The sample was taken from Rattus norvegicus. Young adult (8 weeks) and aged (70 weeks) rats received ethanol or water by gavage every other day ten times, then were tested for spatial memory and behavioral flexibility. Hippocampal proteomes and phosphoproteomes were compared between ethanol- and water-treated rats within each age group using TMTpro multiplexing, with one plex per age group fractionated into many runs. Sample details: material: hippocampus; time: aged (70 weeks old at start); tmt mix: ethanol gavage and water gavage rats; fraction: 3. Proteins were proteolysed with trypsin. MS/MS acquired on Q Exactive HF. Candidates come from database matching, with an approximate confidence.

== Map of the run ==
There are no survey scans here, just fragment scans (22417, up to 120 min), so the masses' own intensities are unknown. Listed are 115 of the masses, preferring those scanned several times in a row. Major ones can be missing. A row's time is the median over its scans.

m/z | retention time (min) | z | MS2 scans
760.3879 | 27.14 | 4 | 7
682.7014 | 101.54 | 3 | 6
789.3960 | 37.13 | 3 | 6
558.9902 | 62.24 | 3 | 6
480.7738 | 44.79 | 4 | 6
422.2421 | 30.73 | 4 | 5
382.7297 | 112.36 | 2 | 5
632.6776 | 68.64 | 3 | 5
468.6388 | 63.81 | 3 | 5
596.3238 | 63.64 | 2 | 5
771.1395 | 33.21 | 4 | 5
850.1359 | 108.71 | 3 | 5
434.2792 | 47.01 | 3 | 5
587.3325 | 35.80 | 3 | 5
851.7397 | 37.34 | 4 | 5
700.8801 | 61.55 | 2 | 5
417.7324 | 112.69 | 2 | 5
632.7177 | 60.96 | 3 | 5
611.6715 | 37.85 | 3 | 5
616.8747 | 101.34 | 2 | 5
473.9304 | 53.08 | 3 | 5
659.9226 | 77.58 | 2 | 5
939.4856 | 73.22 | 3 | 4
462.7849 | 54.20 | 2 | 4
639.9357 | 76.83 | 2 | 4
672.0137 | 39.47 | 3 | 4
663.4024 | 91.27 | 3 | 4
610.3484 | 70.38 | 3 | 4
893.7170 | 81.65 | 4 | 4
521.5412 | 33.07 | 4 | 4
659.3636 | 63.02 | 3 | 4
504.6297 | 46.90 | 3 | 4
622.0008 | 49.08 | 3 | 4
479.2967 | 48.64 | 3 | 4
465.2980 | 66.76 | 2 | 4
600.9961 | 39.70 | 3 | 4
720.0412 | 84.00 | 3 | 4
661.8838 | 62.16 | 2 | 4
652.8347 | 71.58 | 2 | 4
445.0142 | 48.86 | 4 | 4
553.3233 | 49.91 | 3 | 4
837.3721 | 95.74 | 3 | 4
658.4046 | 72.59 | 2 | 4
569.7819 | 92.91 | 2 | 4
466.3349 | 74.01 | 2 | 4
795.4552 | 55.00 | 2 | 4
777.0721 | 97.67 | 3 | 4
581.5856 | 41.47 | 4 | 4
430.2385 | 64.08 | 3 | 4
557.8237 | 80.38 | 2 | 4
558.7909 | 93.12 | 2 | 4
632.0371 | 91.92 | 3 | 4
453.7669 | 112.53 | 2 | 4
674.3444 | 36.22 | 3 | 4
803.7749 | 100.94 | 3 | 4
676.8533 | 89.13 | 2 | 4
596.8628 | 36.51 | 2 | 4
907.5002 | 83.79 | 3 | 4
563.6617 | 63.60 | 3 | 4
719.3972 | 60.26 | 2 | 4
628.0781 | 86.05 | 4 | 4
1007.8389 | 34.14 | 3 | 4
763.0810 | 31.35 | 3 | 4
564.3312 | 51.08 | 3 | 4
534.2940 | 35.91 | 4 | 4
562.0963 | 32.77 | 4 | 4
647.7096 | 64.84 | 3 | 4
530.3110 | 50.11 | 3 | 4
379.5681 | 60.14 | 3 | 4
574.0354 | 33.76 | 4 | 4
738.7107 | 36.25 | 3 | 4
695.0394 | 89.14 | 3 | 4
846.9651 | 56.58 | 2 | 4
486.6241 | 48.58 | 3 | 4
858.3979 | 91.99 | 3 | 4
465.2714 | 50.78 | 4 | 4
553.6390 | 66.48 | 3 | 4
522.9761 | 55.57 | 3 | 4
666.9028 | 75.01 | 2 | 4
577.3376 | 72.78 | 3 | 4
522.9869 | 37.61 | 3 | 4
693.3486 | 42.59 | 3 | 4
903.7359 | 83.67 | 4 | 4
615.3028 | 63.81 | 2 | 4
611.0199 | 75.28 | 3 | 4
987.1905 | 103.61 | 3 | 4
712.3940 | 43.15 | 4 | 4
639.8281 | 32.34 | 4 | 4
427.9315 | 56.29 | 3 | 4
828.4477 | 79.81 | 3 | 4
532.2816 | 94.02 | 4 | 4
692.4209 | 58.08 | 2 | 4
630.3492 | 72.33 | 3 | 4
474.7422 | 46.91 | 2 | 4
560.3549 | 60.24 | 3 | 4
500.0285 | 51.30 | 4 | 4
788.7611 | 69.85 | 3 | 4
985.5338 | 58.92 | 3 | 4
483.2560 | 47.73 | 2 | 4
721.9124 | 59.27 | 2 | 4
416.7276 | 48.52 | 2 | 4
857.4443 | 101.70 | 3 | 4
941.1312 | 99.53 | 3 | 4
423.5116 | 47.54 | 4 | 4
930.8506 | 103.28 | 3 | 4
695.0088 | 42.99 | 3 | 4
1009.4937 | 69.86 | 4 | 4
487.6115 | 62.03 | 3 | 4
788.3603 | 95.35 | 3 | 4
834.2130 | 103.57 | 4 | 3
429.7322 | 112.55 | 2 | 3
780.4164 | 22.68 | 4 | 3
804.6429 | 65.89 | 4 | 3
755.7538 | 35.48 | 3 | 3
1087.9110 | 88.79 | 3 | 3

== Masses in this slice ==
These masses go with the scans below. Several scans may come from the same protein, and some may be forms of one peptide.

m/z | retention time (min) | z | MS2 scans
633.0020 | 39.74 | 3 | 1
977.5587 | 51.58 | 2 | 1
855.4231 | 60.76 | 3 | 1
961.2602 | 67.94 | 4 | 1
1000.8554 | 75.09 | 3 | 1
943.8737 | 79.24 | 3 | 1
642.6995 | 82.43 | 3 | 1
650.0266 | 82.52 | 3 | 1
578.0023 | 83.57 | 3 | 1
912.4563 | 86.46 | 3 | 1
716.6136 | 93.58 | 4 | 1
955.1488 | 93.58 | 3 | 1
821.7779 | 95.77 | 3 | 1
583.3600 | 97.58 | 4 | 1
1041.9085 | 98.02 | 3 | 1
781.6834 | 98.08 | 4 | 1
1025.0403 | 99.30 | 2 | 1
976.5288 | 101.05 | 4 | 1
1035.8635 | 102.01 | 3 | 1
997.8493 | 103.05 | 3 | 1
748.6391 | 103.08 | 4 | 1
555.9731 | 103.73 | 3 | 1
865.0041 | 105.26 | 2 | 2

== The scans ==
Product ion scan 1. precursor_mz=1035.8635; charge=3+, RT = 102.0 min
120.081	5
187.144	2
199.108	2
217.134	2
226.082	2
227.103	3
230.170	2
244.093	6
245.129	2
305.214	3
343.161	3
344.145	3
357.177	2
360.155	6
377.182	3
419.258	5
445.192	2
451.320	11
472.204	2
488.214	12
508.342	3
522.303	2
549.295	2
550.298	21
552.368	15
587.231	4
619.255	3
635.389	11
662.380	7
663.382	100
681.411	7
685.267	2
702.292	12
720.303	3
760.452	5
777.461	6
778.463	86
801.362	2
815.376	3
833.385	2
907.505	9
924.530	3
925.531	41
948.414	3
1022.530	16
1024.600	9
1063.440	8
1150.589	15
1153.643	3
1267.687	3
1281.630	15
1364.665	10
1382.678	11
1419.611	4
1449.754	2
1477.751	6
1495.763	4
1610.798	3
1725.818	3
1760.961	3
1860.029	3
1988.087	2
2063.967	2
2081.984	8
What it could be:
- [TMTpro]-NMIPFDQMTIDDLNEVFPETK[TMTpro]	0.99
Protein: ATP synthase peripheral stalk subunit d, mitochondrial (Atp5pd, P31399)
Ion assignments:
mz,ion
451.320,y(1) +K[TMTpro]
552.368,y(2) +T
681.411,y(3) +E
778.463,y(4) +P
925.531,y(5) +F
1024.600,y(6) +V
1153.643,y(7) +E
1267.687,y(8) +N
419.258,b(1) +[TMTpro]-N
550.298,b(2) +M
663.382,b(3) +I
907.505,b(5) +PF
1022.530,b(6) +D
1150.589,b(7) +Q
1281.630,b(8) +M
1382.678,b(9) +T
1495.763,b(10) +I
1610.798,b(11) +D
1725.818,b(12) +D
2081.984,b(15) +LNE
760.452,y(4)-H2O
1364.665,b(9)-H2O
1477.751,b(10)-H2O
2063.967,b(15)-H2O
522.303,a(2)
635.389,a(3)
199.108,int. PE-CO
217.134,int. PF-CO
227.103,int. PE
244.093,int. DQ
245.129,int. PF
343.161,int. DLN
344.145,int. IDD
357.177,int. LNE
360.155,int. PFD
445.192,int. TIDD
472.204,int. DLNE
488.214,int. PFDQ
619.255,int. PFDQM
720.303,int. PFDQMT
120.081,F immonium
305.214,tag ion

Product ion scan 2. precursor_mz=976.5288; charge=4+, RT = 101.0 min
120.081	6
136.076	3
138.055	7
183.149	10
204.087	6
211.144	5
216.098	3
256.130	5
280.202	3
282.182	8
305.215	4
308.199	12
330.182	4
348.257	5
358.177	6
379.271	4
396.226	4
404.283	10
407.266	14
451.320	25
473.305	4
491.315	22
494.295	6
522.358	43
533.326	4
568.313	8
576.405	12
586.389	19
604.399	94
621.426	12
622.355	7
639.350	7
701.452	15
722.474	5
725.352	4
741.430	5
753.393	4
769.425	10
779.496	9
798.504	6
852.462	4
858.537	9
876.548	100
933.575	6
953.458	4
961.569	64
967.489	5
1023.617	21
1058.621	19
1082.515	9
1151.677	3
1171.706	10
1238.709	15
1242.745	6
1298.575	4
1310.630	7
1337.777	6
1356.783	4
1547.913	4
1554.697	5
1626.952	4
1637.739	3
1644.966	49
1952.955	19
What it could be:
- [TMTpro]-VSIPPYPIAGGVDDLDEDTPPIVSQFPGTVAK[TMTpro]	0.99
Protein: Stromal interaction molecule 2 (Stim2, A0A8I6A6S4)
Ion assignments:
mz,ion
451.320,y(1) +K[TMTpro]
522.358,y(2) +A
621.426,y(3) +V
722.474,y(4) +T
779.496,y(5) +G
876.548,y(6) +P
1023.617,y(7) +F
1151.677,y(8) +Q
1238.709,y(9) +S
1337.777,y(10) +V
1547.913,y(12) +PI
1644.966,y(13) +P
404.283,b(1) +[TMTpro]-V
491.315,b(2) +S
604.399,b(3) +I
701.452,b(4) +P
798.504,b(5) +P
961.569,b(6) +Y
1058.621,b(7) +P
1171.706,b(8) +I
1242.745,b(9) +A
1356.783,b(11) +GG
858.537,y(6)-H2O
1626.952,y(13)-H2O
473.305,b(2)-H2O
586.389,b(3)-H2O
576.405,a(3)
933.575,a(6)
183.149,int. IP-CO
211.144,int. IP
216.098,int. SQ
256.130,int. PGT
282.182,int. PIA
308.199,int. IPP
358.177,int. PPY
396.226,int. PIAGG
407.266,int. PPIV
494.295,int. PPIVS
568.313,int. PPYPI
622.355,int. PPIVSQ
639.350,int. PPYPIA
120.081,F immonium
136.076,Y immonium
305.215,tag ion

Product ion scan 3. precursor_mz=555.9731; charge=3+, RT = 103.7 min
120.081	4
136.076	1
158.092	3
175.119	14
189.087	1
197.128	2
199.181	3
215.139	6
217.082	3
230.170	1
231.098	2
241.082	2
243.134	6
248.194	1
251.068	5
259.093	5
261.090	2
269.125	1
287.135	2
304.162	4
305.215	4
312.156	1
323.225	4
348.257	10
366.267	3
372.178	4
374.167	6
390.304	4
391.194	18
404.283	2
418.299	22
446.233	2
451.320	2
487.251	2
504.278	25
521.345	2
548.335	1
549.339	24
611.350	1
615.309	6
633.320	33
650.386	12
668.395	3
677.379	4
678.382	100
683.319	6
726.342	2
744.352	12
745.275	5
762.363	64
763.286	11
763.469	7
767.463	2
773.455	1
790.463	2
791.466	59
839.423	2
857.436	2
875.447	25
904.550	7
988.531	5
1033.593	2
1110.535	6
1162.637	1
What it could be:
- [TMTpro]-LMELLEEISER	0.99
Protein: N-alpha-acetyltransferase 20 (Naa20, F7FBG0)
Ion assignments:
mz,ion
175.119,y(1) +R
304.162,y(2) +E
391.194,y(3) +S
504.278,y(4) +I
633.320,y(5) +E
762.363,y(6) +E
875.447,y(7) +L
988.531,y(8) +L
418.299,b(1) +[TMTpro]-L
549.339,b(2) +M
678.382,b(3) +E
791.466,b(4) +L
904.550,b(5) +L
1033.593,b(6) +E
1162.637,b(7) +E
158.092,y(1)-NH3
287.135,y(2)-NH3
374.167,y(3)-NH3
487.251,y(4)-NH3
615.309,y(5)-H2O
744.352,y(6)-H2O
857.436,y(7)-H2O
773.455,b(4)-H2O
390.304,a(1)
521.345,a(2)
650.386,a(3)
763.469,a(4)
189.087,int. SE-CO
215.139,int. EL-CO
217.082,int. SE
231.098,int. EE-CO
241.082,int. EE-H2O
243.134,int. EL
259.093,int. EE
261.090,int. ME
372.178,int. LEE
305.215,tag ion

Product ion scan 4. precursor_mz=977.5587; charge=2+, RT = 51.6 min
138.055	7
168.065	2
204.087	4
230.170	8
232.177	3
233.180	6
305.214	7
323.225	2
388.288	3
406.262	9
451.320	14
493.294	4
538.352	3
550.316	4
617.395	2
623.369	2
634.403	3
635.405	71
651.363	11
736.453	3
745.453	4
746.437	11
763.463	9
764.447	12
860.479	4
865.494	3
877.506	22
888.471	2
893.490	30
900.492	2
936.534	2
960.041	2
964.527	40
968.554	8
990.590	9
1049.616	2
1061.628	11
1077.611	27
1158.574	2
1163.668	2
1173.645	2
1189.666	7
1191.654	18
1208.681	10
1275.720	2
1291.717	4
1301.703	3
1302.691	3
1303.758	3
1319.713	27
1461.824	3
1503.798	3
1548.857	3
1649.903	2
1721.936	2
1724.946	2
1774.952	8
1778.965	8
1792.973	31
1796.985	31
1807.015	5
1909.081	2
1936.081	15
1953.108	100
What it could be:
- [TMTpro]-TSGTLEAINQPSK[TMTpro]	0.99
Protein: ArfGAP with SH3 domain, ankyrin repeat and PH domain 2 (Asap2, A0A8I6GLF1)
Ion assignments:
mz,ion
451.320,y(1) +K[TMTpro]
538.352,y(2) +S
635.405,y(3) +P
763.463,y(4) +Q
877.506,y(5) +N
990.590,y(6) +I
1061.628,y(7) +A
1303.758,y(9) +LE
1461.824,y(11) +GT
1548.857,y(12) +S
406.262,b(1) +[TMTpro]-T
493.294,b(2) +S
550.316,b(3) +G
651.363,b(4) +T
764.447,b(5) +L
893.490,b(6) +E
964.527,b(7) +A
1077.611,b(8) +I
1191.654,b(9) +N
1319.713,b(10) +Q
1503.798,b(12) +PS
617.395,y(3)-H2O
745.453,y(4)-H2O
860.479,y(5)-NH3
746.437,b(5)-H2O
1173.645,b(9)-H2O
1301.703,b(10)-H2O
1302.691,b(10)-NH3
623.369,a(4)
736.453,a(5)
865.494,a(6)
936.534,a(7)
1049.616,a(8)
1291.717,a(10)
968.554,precursor-H2O(2+)
305.214,tag ion

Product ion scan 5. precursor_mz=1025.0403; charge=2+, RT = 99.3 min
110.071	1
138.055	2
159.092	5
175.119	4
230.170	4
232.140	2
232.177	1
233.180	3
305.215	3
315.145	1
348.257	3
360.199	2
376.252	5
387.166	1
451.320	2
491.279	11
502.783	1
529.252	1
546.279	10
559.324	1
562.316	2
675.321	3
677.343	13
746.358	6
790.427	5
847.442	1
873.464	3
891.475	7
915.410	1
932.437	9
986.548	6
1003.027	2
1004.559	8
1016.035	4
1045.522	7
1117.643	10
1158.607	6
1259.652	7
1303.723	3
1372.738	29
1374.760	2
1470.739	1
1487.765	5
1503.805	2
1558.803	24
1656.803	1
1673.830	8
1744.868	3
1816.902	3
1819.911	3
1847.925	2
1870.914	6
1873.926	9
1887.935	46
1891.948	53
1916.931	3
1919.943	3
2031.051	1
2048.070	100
What it could be:
- [TMTpro]-ADADLTLLWAEWQGR	0.99
Protein: Dehydrogenase/reductase 7 (Dhrs7, D4A0T8)
Ion assignments:
mz,ion
175.119,y(1) +R
232.140,y(2) +G
360.199,y(3) +Q
546.279,y(4) +W
675.321,y(5) +E
746.358,y(6) +A
932.437,y(7) +W
1045.522,y(8) +L
1158.607,y(9) +L
1259.652,y(10) +T
1372.738,y(11) +L
1487.765,y(12) +D
1558.803,y(13) +A
1673.830,y(14) +D
376.252,b(1) +[TMTpro]-A
491.279,b(2) +D
562.316,b(3) +A
677.343,b(4) +D
790.427,b(5) +L
891.475,b(6) +T
1004.559,b(7) +L
1117.643,b(8) +L
1303.723,b(9) +W
1374.760,b(10) +A
1503.805,b(11) +E
529.252,y(4)-NH3
915.410,y(7)-NH3
1470.739,y(12)-NH3
1656.803,y(14)-NH3
873.464,b(6)-H2O
986.548,b(7)-H2O
348.257,a(1)
1016.035,precursor-H2O(2+)
315.145,int. WQ
387.166,int. WAE
159.092,W immonium
305.215,tag ion

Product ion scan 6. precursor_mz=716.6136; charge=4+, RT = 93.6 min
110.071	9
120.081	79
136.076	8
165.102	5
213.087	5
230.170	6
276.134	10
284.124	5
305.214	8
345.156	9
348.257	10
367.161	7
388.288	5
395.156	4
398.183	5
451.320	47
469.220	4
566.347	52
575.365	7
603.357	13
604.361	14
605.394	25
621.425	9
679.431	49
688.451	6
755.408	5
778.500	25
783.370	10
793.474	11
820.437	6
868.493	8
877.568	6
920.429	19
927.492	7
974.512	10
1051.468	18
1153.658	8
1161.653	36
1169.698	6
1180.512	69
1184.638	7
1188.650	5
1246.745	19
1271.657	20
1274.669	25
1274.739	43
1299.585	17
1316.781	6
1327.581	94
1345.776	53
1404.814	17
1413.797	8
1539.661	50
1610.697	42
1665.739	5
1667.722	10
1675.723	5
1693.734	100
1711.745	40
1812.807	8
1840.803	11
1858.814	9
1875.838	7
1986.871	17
What it could be:
- [TMTpro]-MDMTHMEFPDATFQVVLDK[TMTpro]	0.99
Protein: eEF1A lysine and N-terminal methyltransferase (Mettl13, A0A8I5ZV13)
Ion assignments:
mz,ion
451.320,y(1) +K[TMTpro]
566.347,y(2) +D
679.431,y(3) +L
778.500,y(4) +V
877.568,y(5) +V
783.370,b(4)
920.429,b(5) +H
1051.468,b(6) +M
1180.512,b(7) +E
1327.581,b(8) +F
1539.661,b(10) +PD
1610.697,b(11) +A
1711.745,b(12) +T
1858.814,b(13) +F
1986.871,b(14) +Q
1693.734,b(12)-H2O
1840.803,b(13)-H2O
1299.585,a(8)
213.087,int. PD
276.134,int. FQ
284.124,int. PDA
110.071,H immonium
120.081,F immonium
305.214,tag ion

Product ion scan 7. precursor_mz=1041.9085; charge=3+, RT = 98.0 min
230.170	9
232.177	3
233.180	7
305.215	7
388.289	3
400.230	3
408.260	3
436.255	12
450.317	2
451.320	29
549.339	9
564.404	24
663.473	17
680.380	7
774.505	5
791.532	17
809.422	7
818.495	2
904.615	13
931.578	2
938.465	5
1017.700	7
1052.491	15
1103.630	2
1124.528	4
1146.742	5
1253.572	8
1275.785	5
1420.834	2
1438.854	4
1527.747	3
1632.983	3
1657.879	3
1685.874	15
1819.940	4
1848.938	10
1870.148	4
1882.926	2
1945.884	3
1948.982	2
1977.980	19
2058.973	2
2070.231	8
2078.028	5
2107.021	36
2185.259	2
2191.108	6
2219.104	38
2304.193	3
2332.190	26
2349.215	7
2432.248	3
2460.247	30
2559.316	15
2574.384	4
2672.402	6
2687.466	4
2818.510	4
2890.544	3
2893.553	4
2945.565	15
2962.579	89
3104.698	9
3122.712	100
What it could be:
- [TMTpro]-MLMEEDAEK[TMTpro]YEELLQVIK[TMTpro]	0.99
Protein: NADPH-dependent 3-demethoxyubiquinone 3-hydroxylase, mitochondrial (Coq7, Q63619)
Ion assignments:
mz,ion
451.320,y(1) +K[TMTpro]
564.404,y(2) +I
663.473,y(3) +V
791.532,y(4) +Q
904.615,y(5) +L
1017.700,y(6) +L
1146.742,y(7) +E
1275.785,y(8) +E
1438.854,y(9) +Y
436.255,b(1) +[TMTpro]-M
549.339,b(2) +L
680.380,b(3) +M
809.422,b(4) +E
938.465,b(5) +E
1124.528,b(7) +DA
1253.572,b(8) +E
1685.874,b(9) +K[TMTpro]
1848.938,b(10) +Y
1977.980,b(11) +E
2107.021,b(12) +E
774.505,y(4)-NH3
1420.834,y(9)-H2O
408.260,a(1)
1657.879,a(9)
305.215,tag ion

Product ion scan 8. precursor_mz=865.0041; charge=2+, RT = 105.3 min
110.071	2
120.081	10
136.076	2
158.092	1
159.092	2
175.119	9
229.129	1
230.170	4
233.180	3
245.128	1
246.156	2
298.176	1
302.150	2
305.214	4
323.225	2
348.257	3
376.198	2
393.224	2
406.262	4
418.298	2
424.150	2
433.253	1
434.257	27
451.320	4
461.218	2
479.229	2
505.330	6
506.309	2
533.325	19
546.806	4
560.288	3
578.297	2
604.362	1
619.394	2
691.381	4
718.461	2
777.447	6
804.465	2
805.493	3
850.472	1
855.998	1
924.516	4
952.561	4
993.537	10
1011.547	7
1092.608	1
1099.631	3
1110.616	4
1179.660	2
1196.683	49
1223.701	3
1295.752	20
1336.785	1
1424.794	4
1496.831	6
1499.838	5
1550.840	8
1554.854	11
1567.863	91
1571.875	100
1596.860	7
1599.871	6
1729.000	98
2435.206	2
What it could be:
- [TMTpro]-EVPFFSVLLFAR	0.99
Protein: ubiquitinyl hydrolase 1 (Otulin, B0BMY6)
Ion assignments:
mz,ion
175.119,y(1) +R
246.156,y(2) +A
393.224,y(3) +F
506.309,y(4) +L
619.394,y(5) +L
718.461,y(6) +V
805.493,y(7) +S
952.561,y(8) +F
1099.631,y(9) +F
1196.683,y(10) +P
1295.752,y(11) +V
434.257,b(1) +[TMTpro]-E
533.325,b(2) +V
777.447,b(4) +PF
924.516,b(5) +F
1011.547,b(6) +S
1110.616,b(7) +V
1223.701,b(8) +L
1336.785,b(9) +L
158.092,y(1)-NH3
229.129,y(2)-NH3
376.198,y(3)-NH3
1179.660,y(10)-NH3
993.537,b(6)-H2O
1092.608,b(7)-H2O
406.262,a(1)
505.330,a(2)
855.998,precursor-H2O(2+)
1729.000,precursor
479.229,int. PFFS
578.297,int. PFFSV
691.381,int. PFFSVL
120.081,F immonium
305.214,tag ion

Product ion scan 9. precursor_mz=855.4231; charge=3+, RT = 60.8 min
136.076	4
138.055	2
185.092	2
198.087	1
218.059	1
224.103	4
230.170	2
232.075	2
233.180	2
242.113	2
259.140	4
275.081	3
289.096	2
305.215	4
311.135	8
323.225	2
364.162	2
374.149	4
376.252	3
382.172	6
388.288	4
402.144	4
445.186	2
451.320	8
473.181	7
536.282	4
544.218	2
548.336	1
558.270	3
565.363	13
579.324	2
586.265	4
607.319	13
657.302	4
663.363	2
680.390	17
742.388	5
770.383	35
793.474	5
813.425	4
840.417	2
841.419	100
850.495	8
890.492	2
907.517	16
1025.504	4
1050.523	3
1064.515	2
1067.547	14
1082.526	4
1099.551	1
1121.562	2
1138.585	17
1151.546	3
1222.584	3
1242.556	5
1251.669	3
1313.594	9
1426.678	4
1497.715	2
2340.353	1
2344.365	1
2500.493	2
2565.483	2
What it could be:
- [TMTpro]-AC[Carbamidomethyl]AYAPSGC[Carbamidomethyl]AIAC[Carbamidomethyl]GGLDNK[TMTpro]	0.99
Protein: Guanine nucleotide-binding protein subunit beta-5 (Gnb5, P62882)
Ion assignments:
mz,ion
451.320,y(1) +K[TMTpro]
565.363,y(2) +N
680.390,y(3) +D
793.474,y(4) +L
850.495,y(5) +G
907.517,y(6) +G
1067.547,y(7) +C[Carbamidomethyl]
1138.585,y(8) +A
1251.669,y(9) +I
376.252,b(1) +[TMTpro]-A
536.282,b(2) +C[Carbamidomethyl]
607.319,b(3) +A
770.383,b(4) +Y
841.419,b(5) +A
1025.504,b(7) +PS
1082.526,b(8) +G
1242.556,b(9) +C[Carbamidomethyl]
1313.594,b(10) +A
1426.678,b(11) +I
1497.715,b(12) +A
548.336,y(2)-NH3
663.363,y(3)-NH3
890.492,y(6)-NH3
1050.523,y(7)-NH3
1121.562,y(8)-NH3
1064.515,b(8)-H2O
579.324,a(3)
742.388,a(4)
813.425,a(5)
185.092,int. PS
218.059,int. GC[Carbamidomethyl]
224.103,int. PSG-H2O
232.075,int. C[Carbamidomethyl]A
242.113,int. PSG
275.081,int. C[Carbamidomethyl]GG
289.096,int. GC[Carbamidomethyl]A
402.144,int. PSGC[Carbamidomethyl]
473.181,int. PSGC[Carbamidomethyl]A
586.265,int. PSGC[Carbamidomethyl]AI
136.076,Y immonium
305.215,tag ion

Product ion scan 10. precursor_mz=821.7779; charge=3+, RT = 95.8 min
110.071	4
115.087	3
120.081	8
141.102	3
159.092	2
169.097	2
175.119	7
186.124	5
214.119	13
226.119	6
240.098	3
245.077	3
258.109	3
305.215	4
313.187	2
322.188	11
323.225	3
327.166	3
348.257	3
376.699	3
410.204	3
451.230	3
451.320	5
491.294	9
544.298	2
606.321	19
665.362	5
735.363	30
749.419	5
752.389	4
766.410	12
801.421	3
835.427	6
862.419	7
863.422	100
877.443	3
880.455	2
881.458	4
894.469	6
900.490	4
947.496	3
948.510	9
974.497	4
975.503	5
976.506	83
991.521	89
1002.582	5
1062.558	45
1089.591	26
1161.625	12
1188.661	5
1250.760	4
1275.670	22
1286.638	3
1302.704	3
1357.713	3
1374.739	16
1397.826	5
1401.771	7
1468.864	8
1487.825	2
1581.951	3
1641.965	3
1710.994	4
What it could be:
- [TMTpro]-WDEQLIVNVAPQTTLEFR	0.99
Protein: NEDD4-like E3 ubiquitin-protein ligase WWP1 (Wwp1, F7FIK1)
Ion assignments:
mz,ion
175.119,y(1) +R
322.188,y(2) +F
451.230,y(3) +E
226.119,y(3)(2+)
665.362,y(5) +TL
766.410,y(6) +T
894.469,y(7) +Q
991.521,y(8) +P
1062.558,y(9) +A
1161.625,y(10) +V
1275.670,y(11) +N
1374.739,y(12) +V
1487.825,y(13) +I
491.294,b(1) +[TMTpro]-W
606.321,b(2) +D
735.363,b(3) +E
863.422,b(4) +Q
976.506,b(5) +L
1089.591,b(6) +I
1188.661,b(7) +V
1302.704,b(8) +N
1401.771,b(9) +V
877.443,y(7)-NH3
974.497,y(8)-NH3
1357.713,y(12)-NH3
835.427,a(4)
948.510,a(5)
141.102,int. AP-CO
169.097,int. AP
186.124,int. VN-CO
214.119,int. VN
240.098,int. EQ-H2O
245.077,int. DE
258.109,int. EQ
313.187,int. VNV
327.166,int. PQT
120.081,F immonium
159.092,W immonium
305.215,tag ion

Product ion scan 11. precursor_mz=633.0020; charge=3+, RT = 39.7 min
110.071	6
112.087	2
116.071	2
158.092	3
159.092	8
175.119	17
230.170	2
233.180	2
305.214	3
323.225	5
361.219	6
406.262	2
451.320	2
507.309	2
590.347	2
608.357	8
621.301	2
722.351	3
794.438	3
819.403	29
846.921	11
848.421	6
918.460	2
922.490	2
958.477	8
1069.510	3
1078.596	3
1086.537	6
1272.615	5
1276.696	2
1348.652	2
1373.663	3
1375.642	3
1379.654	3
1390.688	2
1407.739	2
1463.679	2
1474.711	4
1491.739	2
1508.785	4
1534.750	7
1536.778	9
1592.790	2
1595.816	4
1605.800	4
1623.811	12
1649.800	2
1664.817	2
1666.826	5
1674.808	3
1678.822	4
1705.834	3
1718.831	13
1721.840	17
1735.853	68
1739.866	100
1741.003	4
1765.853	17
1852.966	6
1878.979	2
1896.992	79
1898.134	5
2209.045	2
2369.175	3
What it could be:
- [TMTpro]-TTTWQRPTMESVR	0.99
Protein: NEDD4-like E3 ubiquitin-protein ligase WWP1 (Wwp1, F7FIK1)
Ion assignments:
mz,ion
175.119,y(1) +R
361.219,y(3) +SV
621.301,y(5) +ME
722.351,y(6) +T
819.403,y(7) +P
1390.688,y(11)
1491.739,y(12) +T
406.262,b(1) +[TMTpro]-T
507.309,b(2) +T
608.357,b(3) +T
794.438,b(4) +W
922.490,b(5) +Q
1078.596,b(6) +R
1276.696,b(8) +PT
1407.739,b(9) +M
1536.778,b(10) +E
1623.811,b(11) +S
158.092,y(1)-NH3
958.477,y(8)-NH3
1086.537,y(9)-NH3
1272.615,y(10)-NH3
1373.663,y(11)-NH3
1474.711,y(12)-NH3
590.347,b(3)-H2O
1605.800,b(11)-H2O
1508.785,a(10)
1595.816,a(11)
1896.992,precursor
112.087,R-NH3 immonium
159.092,W immonium
305.214,tag ion

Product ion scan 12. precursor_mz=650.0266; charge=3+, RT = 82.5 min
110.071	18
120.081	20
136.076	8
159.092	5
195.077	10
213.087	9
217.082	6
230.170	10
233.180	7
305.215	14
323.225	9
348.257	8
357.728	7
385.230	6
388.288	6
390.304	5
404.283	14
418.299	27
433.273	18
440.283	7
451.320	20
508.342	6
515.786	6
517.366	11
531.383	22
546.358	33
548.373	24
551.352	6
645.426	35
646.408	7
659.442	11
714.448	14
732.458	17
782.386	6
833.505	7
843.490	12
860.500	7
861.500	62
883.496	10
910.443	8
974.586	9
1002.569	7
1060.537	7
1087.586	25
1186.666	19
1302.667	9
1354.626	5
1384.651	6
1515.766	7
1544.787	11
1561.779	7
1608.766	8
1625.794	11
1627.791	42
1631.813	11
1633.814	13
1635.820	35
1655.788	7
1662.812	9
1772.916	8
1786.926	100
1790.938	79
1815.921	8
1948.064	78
What it could be:
- [TMTpro]-VIELENWTEGK[TMTpro], carrying a sodium ion in place of a proton (+21.982 Da) at an undetermined site	0.40
Protein: Ethylmalonyl-CoA decarboxylase (Echdc1, Q6AYG5), if the peptide is right
Ion assignments:
mz,ion
451.320,y(1) +K[TMTpro]
508.342,y(2) +G
1060.537,y(6)
1302.667,y(8) +LE
1544.787,y(10) +IE
404.283,b(1) +[TMTpro]-V
517.366,b(2) +I
646.408,b(3) +E
1948.064,precursor
159.092,W immonium
305.215,tag ion

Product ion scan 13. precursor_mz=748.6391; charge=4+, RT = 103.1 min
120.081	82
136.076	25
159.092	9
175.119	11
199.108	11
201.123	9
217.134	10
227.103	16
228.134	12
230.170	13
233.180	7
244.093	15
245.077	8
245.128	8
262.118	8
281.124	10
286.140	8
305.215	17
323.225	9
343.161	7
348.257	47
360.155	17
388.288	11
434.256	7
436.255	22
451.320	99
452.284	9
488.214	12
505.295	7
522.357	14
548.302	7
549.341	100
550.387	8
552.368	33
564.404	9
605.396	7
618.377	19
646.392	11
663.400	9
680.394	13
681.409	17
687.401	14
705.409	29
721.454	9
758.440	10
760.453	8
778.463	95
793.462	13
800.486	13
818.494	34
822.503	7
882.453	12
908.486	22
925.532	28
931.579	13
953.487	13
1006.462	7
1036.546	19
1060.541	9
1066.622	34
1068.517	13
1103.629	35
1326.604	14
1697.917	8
Against scan 1, the neutral mass is about 114.04 Da lighter. Recurring here: scan 1's y(1), y(2), y(3), y(4) and y(5). Shifted by that mass: that scan's b(2) to 436.255 (b(1) here), b(3) to 549.341 (b(2) here), b(5) to 793.462 (b(4) here), b(6) to 908.486 (b(5) here), b(7) to 1036.546 (b(6) here).
What it could be:
- [TMTpro]-MIPFDQMTIDDLNEVFPETK[TMTpro]	0.99
Protein: ATP synthase peripheral stalk subunit d, mitochondrial (Atp5pd, P31399)
Ion assignments:
mz,ion
451.320,y(1) +K[TMTpro]
552.368,y(2) +T
681.409,y(3) +E
778.463,y(4) +P
925.532,y(5) +F
436.255,b(1) +[TMTpro]-M
549.341,b(2) +I
646.392,b(3) +P
793.462,b(4) +F
908.486,b(5) +D
1036.546,b(6) +Q
663.400,y(3)-H2O
760.453,y(4)-H2O
199.108,int. PE-CO
217.134,int. PF-CO
227.103,int. PE
228.134,int. LN
244.093,int. DQ
245.128,int. PF
343.161,int. DLN
360.155,int. PFD
488.214,int. PFDQ
120.081,F immonium
305.215,tag ion

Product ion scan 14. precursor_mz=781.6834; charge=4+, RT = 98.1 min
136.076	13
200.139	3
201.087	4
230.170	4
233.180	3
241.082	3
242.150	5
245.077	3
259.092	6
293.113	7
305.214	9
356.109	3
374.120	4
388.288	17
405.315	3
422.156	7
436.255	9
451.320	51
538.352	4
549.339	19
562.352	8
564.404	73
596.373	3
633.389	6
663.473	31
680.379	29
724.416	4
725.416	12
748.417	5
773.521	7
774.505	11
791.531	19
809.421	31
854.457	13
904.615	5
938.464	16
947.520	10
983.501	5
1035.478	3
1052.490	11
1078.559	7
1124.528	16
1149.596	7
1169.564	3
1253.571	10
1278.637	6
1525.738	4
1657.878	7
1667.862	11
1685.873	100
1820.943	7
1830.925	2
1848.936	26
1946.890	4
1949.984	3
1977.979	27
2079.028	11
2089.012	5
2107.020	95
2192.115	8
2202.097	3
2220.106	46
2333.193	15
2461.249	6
Same neutral mass as scan 7, at another charge and at about the same time. Recurring here: scan 7's b(10), b(11), b(12), y(1), y(2), y(3), y(4) and y(5).
What it could be:
- [TMTpro]-MLMEEDAEK[TMTpro]YEELLQVIK[TMTpro]	0.99
Protein: NADPH-dependent 3-demethoxyubiquinone 3-hydroxylase, mitochondrial (Coq7, Q63619)
Ion assignments:
mz,ion
451.320,y(1) +K[TMTpro]
564.404,y(2) +I
663.473,y(3) +V
791.531,y(4) +Q
904.615,y(5) +L
436.255,b(1) +[TMTpro]-M
549.339,b(2) +L
680.379,b(3) +M
809.421,b(4) +E
938.464,b(5) +E
1124.528,b(7) +DA
1253.571,b(8) +E
1685.873,b(9) +K[TMTpro]
1848.936,b(10) +Y
1977.979,b(11) +E
2107.020,b(12) +E
2220.106,b(13) +L
2333.193,b(14) +L
2461.249,b(15) +Q
773.521,y(4)-H2O
774.505,y(4)-NH3
1035.478,b(6)-H2O
1667.862,b(9)-H2O
1830.925,b(10)-H2O
2089.012,b(12)-H2O
2202.097,b(13)-H2O
1657.878,a(9)
1820.943,a(10)
1949.984,a(11)
2079.028,a(12)
2192.115,a(13)
201.087,int. AE
241.082,int. EE-H2O
242.150,int. LQ
245.077,int. ED
259.092,int. EE
293.113,int. YE
356.109,int. EED-H2O
374.120,int. EED
422.156,int. YEE
562.352,int. EK[TMTpro]
596.373,int. K[TMTpro]Y
633.389,int. AEK[TMTpro]
725.416,int. EK[TMTpro]Y
748.417,int. DAEK[TMTpro]
854.457,int. EK[TMTpro]YE
136.076,Y immonium
305.214,tag ion

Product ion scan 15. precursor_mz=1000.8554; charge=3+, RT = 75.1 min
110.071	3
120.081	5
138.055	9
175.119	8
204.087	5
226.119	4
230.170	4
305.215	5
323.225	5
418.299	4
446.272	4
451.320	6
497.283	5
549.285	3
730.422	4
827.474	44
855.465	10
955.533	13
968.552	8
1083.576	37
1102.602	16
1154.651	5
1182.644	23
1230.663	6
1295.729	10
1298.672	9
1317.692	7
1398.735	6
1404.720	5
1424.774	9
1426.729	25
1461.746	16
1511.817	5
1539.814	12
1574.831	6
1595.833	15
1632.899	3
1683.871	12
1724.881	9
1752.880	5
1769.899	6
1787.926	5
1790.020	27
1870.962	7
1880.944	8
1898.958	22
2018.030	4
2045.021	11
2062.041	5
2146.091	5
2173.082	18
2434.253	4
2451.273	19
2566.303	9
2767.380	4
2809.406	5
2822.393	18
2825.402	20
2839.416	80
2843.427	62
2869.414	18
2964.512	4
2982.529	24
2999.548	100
What it could be:
- [TMTpro]-EDRPVSFYQLGSSQFQPNAVSLAR	0.99
Protein: ArfGAP with SH3 domain, ankyrin repeat and PH domain 2 (Asap2, A0A8I6GLF1)
Ion assignments:
mz,ion
175.119,y(1) +R
446.272,y(4) +SLA
730.422,y(7) +NAV
827.474,y(8) +P
955.533,y(9) +Q
1102.602,y(10) +F
1230.663,y(11) +Q
1317.692,y(12) +S
1404.720,y(13) +S
1461.746,y(14) +G
1574.831,y(15) +L
549.285,b(2) +[TMTpro]-ED
1298.672,b(8)
1426.729,b(9) +Q
1539.814,b(10) +L
1683.871,b(12) +GS
1898.958,b(14) +SQ
2434.253,y(22)-H2O
1752.880,b(13)-H2O
1880.944,b(14)-H2O
2809.406,b(23)-NH3
1398.735,a(9)
1511.817,a(10)
1870.962,a(14)
120.081,F immonium
305.215,tag ion

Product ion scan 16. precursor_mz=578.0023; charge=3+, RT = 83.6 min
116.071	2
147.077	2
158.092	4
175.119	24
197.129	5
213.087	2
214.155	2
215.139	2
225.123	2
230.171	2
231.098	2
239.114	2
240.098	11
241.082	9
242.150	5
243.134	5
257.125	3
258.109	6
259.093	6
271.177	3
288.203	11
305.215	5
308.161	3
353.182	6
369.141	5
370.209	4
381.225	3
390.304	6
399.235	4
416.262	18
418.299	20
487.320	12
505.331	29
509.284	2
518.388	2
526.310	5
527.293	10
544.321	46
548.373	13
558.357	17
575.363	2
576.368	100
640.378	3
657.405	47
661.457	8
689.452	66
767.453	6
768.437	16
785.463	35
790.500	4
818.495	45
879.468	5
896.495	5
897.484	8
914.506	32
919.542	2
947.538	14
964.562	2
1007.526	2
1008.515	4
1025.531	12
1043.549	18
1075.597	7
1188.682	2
What it could be:
- [TMTpro]-ISALEEQLQQIR	0.99
Protein: Keratin, type I cytoskeletal 10 (KRT10, P13645, Homo sapiens) (or a close relative), a common contaminant
Ion assignments:
mz,ion
175.119,y(1) +R
288.203,y(2) +I
416.262,y(3) +Q
544.321,y(4) +Q
657.405,y(5) +L
785.463,y(6) +Q
914.506,y(7) +E
1043.549,y(8) +E
418.299,b(1) +[TMTpro]-I
505.331,b(2) +S
576.368,b(3) +A
689.452,b(4) +L
818.495,b(5) +E
947.538,b(6) +E
1075.597,b(7) +Q
1188.682,b(8) +L
158.092,y(1)-NH3
271.177,y(2)-NH3
399.235,y(3)-NH3
526.310,y(4)-H2O
527.293,y(4)-NH3
640.378,y(5)-NH3
768.437,y(6)-NH3
896.495,y(7)-H2O
897.484,y(7)-NH3
1025.531,y(8)-H2O
487.320,b(2)-H2O
558.357,b(3)-H2O
390.304,a(1)
548.373,a(3)
661.457,a(4)
790.500,a(5)
919.542,a(6)
214.155,int. QL-CO
215.139,int. LE-CO
225.123,int. LE-H2O
231.098,int. EE-CO
240.098,int. EQ-H2O
241.082,int. EE-H2O
242.150,int. QL
243.134,int. LE
257.125,int. QQ
258.109,int. EQ
259.093,int. EE
370.209,int. QLQ
305.215,tag ion

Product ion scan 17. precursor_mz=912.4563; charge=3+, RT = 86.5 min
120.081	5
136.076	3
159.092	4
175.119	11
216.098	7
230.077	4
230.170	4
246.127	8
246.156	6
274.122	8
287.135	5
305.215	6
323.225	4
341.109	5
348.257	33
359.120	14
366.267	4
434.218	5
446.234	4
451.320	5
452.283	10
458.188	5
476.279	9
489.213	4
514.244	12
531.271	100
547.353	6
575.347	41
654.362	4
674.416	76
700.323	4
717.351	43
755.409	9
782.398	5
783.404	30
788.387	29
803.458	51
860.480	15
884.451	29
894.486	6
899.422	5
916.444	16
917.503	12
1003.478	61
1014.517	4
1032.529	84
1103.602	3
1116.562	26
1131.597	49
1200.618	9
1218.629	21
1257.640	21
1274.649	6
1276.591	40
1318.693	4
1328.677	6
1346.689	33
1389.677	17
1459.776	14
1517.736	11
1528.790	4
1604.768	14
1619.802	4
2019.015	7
What it could be:
- [TMTpro]-GNVVEGGDVSGALC[Carbamidomethyl]ISQAWPGMAR	0.99
Protein: Acetyl-coenzyme A synthetase (Acss1, D3ZZN3)
Ion assignments:
mz,ion
175.119,y(1) +R
246.156,y(2) +A
434.218,y(4) +GM
531.271,y(5) +P
717.351,y(6) +W
788.387,y(7) +A
916.444,y(8) +Q
1003.478,y(9) +S
1116.562,y(10) +I
1276.591,y(11) +C[Carbamidomethyl]
1389.677,y(12) +L
1517.736,y(14) +GA
1604.768,y(15) +S
476.279,b(2) +[TMTpro]-GN
575.347,b(3) +V
674.416,b(4) +V
803.458,b(5) +E
860.480,b(6) +G
917.503,b(7) +G
1032.529,b(8) +D
1131.597,b(9) +V
1218.629,b(10) +S
1346.689,b(12) +GA
1459.776,b(13) +L
1619.802,b(14) +C[Carbamidomethyl]
2019.015,b(18)
514.244,y(5)-NH3
700.323,y(6)-NH3
899.422,y(8)-NH3
1014.517,b(8)-H2O
1200.618,b(10)-H2O
1257.640,b(11)-H2O
1328.677,b(12)-H2O
547.353,a(3)
1103.602,a(9)
1318.693,a(12)
216.098,int. SQ
230.077,int. GGD
246.127,int. LC[Carbamidomethyl]-CO
274.122,int. LC[Carbamidomethyl]
287.135,int. SQA
359.120,int. EGGD
489.213,int. C[Carbamidomethyl]ISQ
159.092,W immonium
305.215,tag ion

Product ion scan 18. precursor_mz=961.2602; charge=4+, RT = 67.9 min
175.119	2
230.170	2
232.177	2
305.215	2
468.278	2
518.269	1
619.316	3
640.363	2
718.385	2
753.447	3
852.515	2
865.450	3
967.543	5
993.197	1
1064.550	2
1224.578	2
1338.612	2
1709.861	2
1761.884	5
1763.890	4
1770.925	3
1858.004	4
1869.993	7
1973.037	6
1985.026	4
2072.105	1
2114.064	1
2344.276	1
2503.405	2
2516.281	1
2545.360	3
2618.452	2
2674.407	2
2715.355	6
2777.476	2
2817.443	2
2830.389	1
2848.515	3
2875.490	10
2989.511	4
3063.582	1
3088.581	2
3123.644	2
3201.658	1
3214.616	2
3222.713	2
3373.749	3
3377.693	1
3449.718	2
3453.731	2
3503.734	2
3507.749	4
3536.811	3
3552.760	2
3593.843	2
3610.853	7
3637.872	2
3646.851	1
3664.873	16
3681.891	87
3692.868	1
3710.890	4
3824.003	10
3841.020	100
What it could be:
- [TMTpro]-YTALVDAEEK[TMTpro]EDVK[TMTpro]NC[Carbamidomethyl]AQFVTGSQAR	0.99
Protein: ATP synthase peripheral stalk subunit d, mitochondrial (Atp5pd, P31399)
Ion assignments:
mz,ion
175.119,y(1) +R
518.269,y(5)
619.316,y(6) +T
718.385,y(7) +V
865.450,y(8) +F
1064.550,y(10) +AQ
1224.578,y(11) +C[Carbamidomethyl]
1338.612,y(12) +N
1770.925,y(13) +K[TMTpro]
1869.993,y(14) +V
1985.026,y(15) +D
2114.064,y(16) +E
2875.490,y(20)
468.278,b(1) +[TMTpro]-Y
640.363,b(3) +TA
753.447,b(4) +L
852.515,b(5) +V
967.543,b(6) +D
1858.004,b(11)
1973.037,b(12) +D
2072.105,b(13) +V
2618.452,b(15) +K[TMTpro]N
993.197,b(18)(3+) +C[Carbamidomethyl]AQ
305.215,tag ion

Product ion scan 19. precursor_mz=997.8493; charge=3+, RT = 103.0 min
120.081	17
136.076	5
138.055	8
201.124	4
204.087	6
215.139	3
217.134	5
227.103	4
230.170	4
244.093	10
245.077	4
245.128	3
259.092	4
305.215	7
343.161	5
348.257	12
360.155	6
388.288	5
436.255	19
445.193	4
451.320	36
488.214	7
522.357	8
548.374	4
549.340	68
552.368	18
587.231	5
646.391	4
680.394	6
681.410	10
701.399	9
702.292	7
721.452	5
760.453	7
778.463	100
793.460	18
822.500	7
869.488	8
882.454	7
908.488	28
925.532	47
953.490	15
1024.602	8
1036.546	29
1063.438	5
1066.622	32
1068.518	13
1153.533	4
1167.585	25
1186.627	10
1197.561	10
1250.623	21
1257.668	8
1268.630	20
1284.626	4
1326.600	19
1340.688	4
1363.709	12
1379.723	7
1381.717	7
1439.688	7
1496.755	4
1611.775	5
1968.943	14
Same neutral mass as scan 13, at another charge and at about the same time. The peaks in common include scan 13's b(4), b(5), b(6), y(1), y(2), y(3), y(4) and y(5).
What it could be:
- [TMTpro]-MIPFDQMTIDDLNEVFPETK[TMTpro]	0.99
Protein: ATP synthase peripheral stalk subunit d, mitochondrial (Atp5pd, P31399)
Ion assignments:
mz,ion
451.320,y(1) +K[TMTpro]
552.368,y(2) +T
681.410,y(3) +E
778.463,y(4) +P
925.532,y(5) +F
1024.602,y(6) +V
436.255,b(1) +[TMTpro]-M
549.340,b(2) +I
646.391,b(3) +P
793.460,b(4) +F
908.488,b(5) +D
1036.546,b(6) +Q
1167.585,b(7) +M
1268.630,b(8) +T
1381.717,b(9) +I
1496.755,b(10) +D
1611.775,b(11) +D
760.453,y(4)-H2O
1250.623,b(8)-H2O
1363.709,b(9)-H2O
215.139,int. TI
217.134,int. PF-CO
227.103,int. PE
244.093,int. DQ
245.128,int. PF
343.161,int. DLN
360.155,int. PFD
445.193,int. TIDD
488.214,int. PFDQ
120.081,F immonium
305.215,tag ion

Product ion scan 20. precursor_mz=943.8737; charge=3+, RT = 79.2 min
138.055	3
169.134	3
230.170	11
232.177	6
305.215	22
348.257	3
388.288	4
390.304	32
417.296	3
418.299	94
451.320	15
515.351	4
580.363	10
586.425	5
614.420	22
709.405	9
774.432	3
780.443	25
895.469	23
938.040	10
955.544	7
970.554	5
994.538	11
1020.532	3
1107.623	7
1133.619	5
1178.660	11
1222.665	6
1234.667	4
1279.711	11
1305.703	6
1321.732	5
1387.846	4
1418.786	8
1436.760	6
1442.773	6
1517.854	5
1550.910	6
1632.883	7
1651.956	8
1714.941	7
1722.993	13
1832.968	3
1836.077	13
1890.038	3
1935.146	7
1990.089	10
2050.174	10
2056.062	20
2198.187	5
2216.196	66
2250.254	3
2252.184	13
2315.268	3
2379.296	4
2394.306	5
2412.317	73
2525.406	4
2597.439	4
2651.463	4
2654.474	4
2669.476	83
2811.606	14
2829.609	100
What it could be:
- [TMTpro]-IPVPEDK[TMTpro]YTALVDAEEK[TMTpro]	0.99
Protein: ATP synthase peripheral stalk subunit d, mitochondrial (Atp5pd, P31399)
Ion assignments:
mz,ion
451.320,y(1) +K[TMTpro]
580.363,y(2) +E
709.405,y(3) +E
780.443,y(4) +A
895.469,y(5) +D
994.538,y(6) +V
1107.623,y(7) +L
1178.660,y(8) +A
1279.711,y(9) +T
1442.773,y(10) +Y
938.040,y(11)(2+) +K[TMTpro]
1990.089,y(12) +D
2216.196,y(14) +PE
2315.268,y(15) +V
2412.317,y(16) +P
418.299,b(1) +[TMTpro]-I
515.351,b(2) +P
614.420,b(3) +V
955.544,b(6) +PED
1387.846,b(7) +K[TMTpro]
1550.910,b(8) +Y
1651.956,b(9) +T
1722.993,b(10) +A
1836.077,b(11) +L
1935.146,b(12) +V
2050.174,b(13) +D
2250.254,b(15) +AE
2379.296,b(16) +E
2198.187,y(14)-H2O
2394.306,y(16)-H2O
390.304,a(1)
586.425,a(3)
2829.609,precursor
774.432,int. PEDK[TMTpro]
970.554,int. PVPEDK[TMTpro]
305.215,tag ion

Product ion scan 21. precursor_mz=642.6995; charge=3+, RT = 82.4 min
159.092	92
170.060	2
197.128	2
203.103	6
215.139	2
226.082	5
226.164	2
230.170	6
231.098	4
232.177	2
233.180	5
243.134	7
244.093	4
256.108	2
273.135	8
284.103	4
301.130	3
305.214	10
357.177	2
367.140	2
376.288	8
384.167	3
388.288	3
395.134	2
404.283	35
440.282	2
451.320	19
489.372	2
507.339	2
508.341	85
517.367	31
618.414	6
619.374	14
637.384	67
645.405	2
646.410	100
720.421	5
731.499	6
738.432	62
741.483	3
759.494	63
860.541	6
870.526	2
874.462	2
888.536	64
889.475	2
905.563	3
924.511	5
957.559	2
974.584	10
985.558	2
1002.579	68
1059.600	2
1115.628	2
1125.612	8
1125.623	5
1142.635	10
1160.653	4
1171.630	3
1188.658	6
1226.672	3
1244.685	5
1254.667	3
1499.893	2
What it could be:
- [TMTpro]-VIELENWTEGK[TMTpro]	0.99
Protein: Ethylmalonyl-CoA decarboxylase (Echdc1, Q6AYG5)
Ion assignments:
mz,ion
451.320,y(1) +K[TMTpro]
226.164,y(1)(2+)
508.341,y(2) +G
637.384,y(3) +E
738.432,y(4) +T
924.511,y(5) +W
404.283,b(1) +[TMTpro]-V
517.367,b(2) +I
646.410,b(3) +E
759.494,b(4) +L
888.536,b(5) +E
1002.579,b(6) +N
1188.658,b(7) +W
619.374,y(3)-H2O
720.421,y(4)-H2O
741.483,b(4)-H2O
870.526,b(5)-H2O
985.558,b(6)-NH3
1171.630,b(7)-NH3
376.288,a(1)
489.372,a(2)
618.414,a(3)
731.499,a(4)
860.541,a(5)
974.584,a(6)
203.103,int. TE-CO
215.139,int. IE-CO
226.082,int. EN-H2O
231.098,int. TE
243.134,int. IE
244.093,int. EN
273.135,int. NW-CO
301.130,int. NW
357.177,int. LEN
159.092,W immonium
305.214,tag ion

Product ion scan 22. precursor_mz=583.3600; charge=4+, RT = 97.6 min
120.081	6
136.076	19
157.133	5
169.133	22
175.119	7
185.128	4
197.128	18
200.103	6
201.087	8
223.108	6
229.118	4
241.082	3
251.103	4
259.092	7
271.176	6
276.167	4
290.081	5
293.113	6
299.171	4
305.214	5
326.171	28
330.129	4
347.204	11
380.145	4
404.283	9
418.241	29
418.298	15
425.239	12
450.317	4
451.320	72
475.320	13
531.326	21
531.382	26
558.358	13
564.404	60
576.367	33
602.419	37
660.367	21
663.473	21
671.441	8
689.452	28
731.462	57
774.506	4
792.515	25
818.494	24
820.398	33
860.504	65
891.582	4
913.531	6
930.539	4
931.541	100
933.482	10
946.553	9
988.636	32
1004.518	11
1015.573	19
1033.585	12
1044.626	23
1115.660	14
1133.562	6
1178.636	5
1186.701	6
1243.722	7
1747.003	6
What it could be:
- [TMTpro]-IIAEEAIAAGVPVEVLK[TMTpro]	0.99
Protein: Guanylate cyclase soluble subunit alpha-1 (Gucy1a1, P19686)
Ion assignments:
mz,ion
451.320,y(1) +K[TMTpro]
564.404,y(2) +L
663.473,y(3) +V
792.515,y(4) +E
891.582,y(5) +V
988.636,y(6) +P
418.298,b(1) +[TMTpro]-I
531.382,b(2) +I
602.419,b(3) +A
731.462,b(4) +E
860.504,b(5) +E
931.541,b(6) +A
1044.626,b(7) +I
1115.660,b(8) +A
1186.701,b(9) +A
1243.722,b(10) +G
774.506,y(4)-H2O
913.531,b(6)-H2O
157.133,int. IA-CO
169.133,int. VP-CO
185.128,int. IA
197.128,int. VP
200.103,int. AAG
201.087,int. AE
229.118,int. VE
241.082,int. EE-H2O
259.092,int. EE
299.171,int. AAGV
326.171,int. PVE
330.129,int. AEE
425.239,int. VPVE
305.214,tag ion

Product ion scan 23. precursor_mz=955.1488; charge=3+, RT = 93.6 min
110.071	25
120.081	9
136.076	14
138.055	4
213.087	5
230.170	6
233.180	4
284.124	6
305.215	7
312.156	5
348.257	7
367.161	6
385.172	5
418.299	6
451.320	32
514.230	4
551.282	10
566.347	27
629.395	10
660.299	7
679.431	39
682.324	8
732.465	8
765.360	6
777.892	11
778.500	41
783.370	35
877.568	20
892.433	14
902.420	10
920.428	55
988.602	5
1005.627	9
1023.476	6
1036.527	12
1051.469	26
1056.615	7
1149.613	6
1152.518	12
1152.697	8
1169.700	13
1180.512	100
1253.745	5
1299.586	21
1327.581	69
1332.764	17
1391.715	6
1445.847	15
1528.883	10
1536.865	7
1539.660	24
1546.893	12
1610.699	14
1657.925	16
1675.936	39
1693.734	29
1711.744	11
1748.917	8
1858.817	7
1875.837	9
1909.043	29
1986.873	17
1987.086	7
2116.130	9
The same neutral mass as scan 6, in a different charge state and at about the same time. Shared peaks include that scan's b(12), b(13), b(14), y(1), y(2), y(3), y(4) and y(5).
What it could be:
- [TMTpro]-MDMTHMEFPDATFQVVLDK[TMTpro]	0.99
Protein: eEF1A lysine and N-terminal methyltransferase (Mettl13, A0A8I5ZV13)
Ion assignments:
mz,ion
451.320,y(1) +K[TMTpro]
566.347,y(2) +D
679.431,y(3) +L
778.500,y(4) +V
877.568,y(5) +V
1005.627,y(6) +Q
1152.697,y(7) +F
1253.745,y(8) +T
1536.865,y(11) +PDA
551.282,b(2) +[TMTpro]-MD
682.324,b(3) +M
783.370,b(4) +T
920.428,b(5) +H
1051.469,b(6) +M
1180.512,b(7) +E
1327.581,b(8) +F
1539.660,b(10) +PD
1610.699,b(11) +A
1711.744,b(12) +T
1858.817,b(13) +F
1986.873,b(14) +Q
988.602,y(6)-NH3
765.360,b(4)-H2O
902.420,b(5)-H2O
1693.734,b(12)-H2O
892.433,a(5)
1023.476,a(6)
1152.518,a(7)
1299.586,a(8)
213.087,int. PD
284.124,int. PDA
385.172,int. PDAT
660.299,int. PDATFQ
110.071,H immonium
120.081,F immonium
305.215,tag ion

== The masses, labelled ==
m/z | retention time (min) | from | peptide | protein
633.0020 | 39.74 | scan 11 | [TMTpro]-TTTWQRPTMESVR | Wwp1
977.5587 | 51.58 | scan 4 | [TMTpro]-TSGTLEAINQPSK[TMTpro] | Asap2
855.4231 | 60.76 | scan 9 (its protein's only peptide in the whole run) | [TMTpro]-AC[Carbamidomethyl]AYAPSGC[Carbamidomethyl]AIAC[Carbamidomethyl]GGLDNK[TMTpro] | Gnb5 (rests on one peptide)
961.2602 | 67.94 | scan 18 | [TMTpro]-YTALVDAEEK[TMTpro]EDVK[TMTpro]NC[Carbamidomethyl]AQFVTGSQAR | Atp5pd
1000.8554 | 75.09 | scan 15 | [TMTpro]-EDRPVSFYQLGSSQFQPNAVSLAR | Asap2
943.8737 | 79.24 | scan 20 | [TMTpro]-IPVPEDK[TMTpro]YTALVDAEEK[TMTpro] | Atp5pd
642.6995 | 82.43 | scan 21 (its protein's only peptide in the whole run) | [TMTpro]-VIELENWTEGK[TMTpro] | Echdc1 (rests on one peptide)
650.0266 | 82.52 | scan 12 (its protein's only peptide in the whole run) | [TMTpro]-VIELENWTEGK[TMTpro] with a sodium ion in place of a proton (+21.982 Da) (unlocalised) (only a guess) | Echdc1, if the peptide is right (rests on one peptide)
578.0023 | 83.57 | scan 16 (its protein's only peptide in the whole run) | [TMTpro]-ISALEEQLQQIR | KRT10 of Homo sapiens (or a close relative), a contaminant (rests on one peptide)
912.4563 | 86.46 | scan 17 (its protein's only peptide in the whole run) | [TMTpro]-GNVVEGGDVSGALC[Carbamidomethyl]ISQAWPGMAR | Acss1 (rests on one peptide)
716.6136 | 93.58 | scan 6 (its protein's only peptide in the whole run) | [TMTpro]-MDMTHMEFPDATFQVVLDK[TMTpro] | Mettl13 (rests on one peptide)
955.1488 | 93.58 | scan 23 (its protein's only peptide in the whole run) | [TMTpro]-MDMTHMEFPDATFQVVLDK[TMTpro] | Mettl13 (rests on one peptide)
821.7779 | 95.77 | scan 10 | [TMTpro]-WDEQLIVNVAPQTTLEFR | Wwp1
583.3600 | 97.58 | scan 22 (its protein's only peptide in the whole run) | [TMTpro]-IIAEEAIAAGVPVEVLK[TMTpro] | Gucy1a1 (rests on one peptide)
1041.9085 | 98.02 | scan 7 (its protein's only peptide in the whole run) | [TMTpro]-MLMEEDAEK[TMTpro]YEELLQVIK[TMTpro] | Coq7 (rests on one peptide)
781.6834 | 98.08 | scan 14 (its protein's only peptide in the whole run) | [TMTpro]-MLMEEDAEK[TMTpro]YEELLQVIK[TMTpro] | Coq7 (rests on one peptide)
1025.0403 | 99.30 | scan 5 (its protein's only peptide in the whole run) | [TMTpro]-ADADLTLLWAEWQGR | Dhrs7 (rests on one peptide)
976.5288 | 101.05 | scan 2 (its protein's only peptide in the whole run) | [TMTpro]-VSIPPYPIAGGVDDLDEDTPPIVSQFPGTVAK[TMTpro] | Stim2 (rests on one peptide)
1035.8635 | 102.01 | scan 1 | [TMTpro]-NMIPFDQMTIDDLNEVFPETK[TMTpro] | Atp5pd
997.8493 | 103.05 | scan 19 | [TMTpro]-MIPFDQMTIDDLNEVFPETK[TMTpro] | Atp5pd
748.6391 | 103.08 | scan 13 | [TMTpro]-MIPFDQMTIDDLNEVFPETK[TMTpro] | Atp5pd
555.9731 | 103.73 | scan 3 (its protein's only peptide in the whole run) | [TMTpro]-LMELLEEISER | Naa20 (rests on one peptide)
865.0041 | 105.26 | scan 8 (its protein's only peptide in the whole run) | [TMTpro]-EVPFFSVLLFAR | Otulin (rests on one peptide)

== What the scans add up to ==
- Scans 1, 13, 18, 19 and 20: 4 peptides of ATP synthase peripheral stalk subunit d, mitochondrial (Atp5pd, P31399). These scans cover residues 79-111 and 124-144 of its 161 residues.
- Scans 4 and 15: 2 peptides of ArfGAP with SH3 domain, ankyrin repeat and PH domain 2 (Asap2, A0A8I6GLF1). These scans cover residues 720-743 and 856-868 of its 1003 residues.
- Scans 10 and 11: 2 peptides of NEDD4-like E3 ubiquitin-protein ligase WWP1 (Wwp1, F7FIK1). These scans cover residues 114-131 and 452-464 of its 968 residues.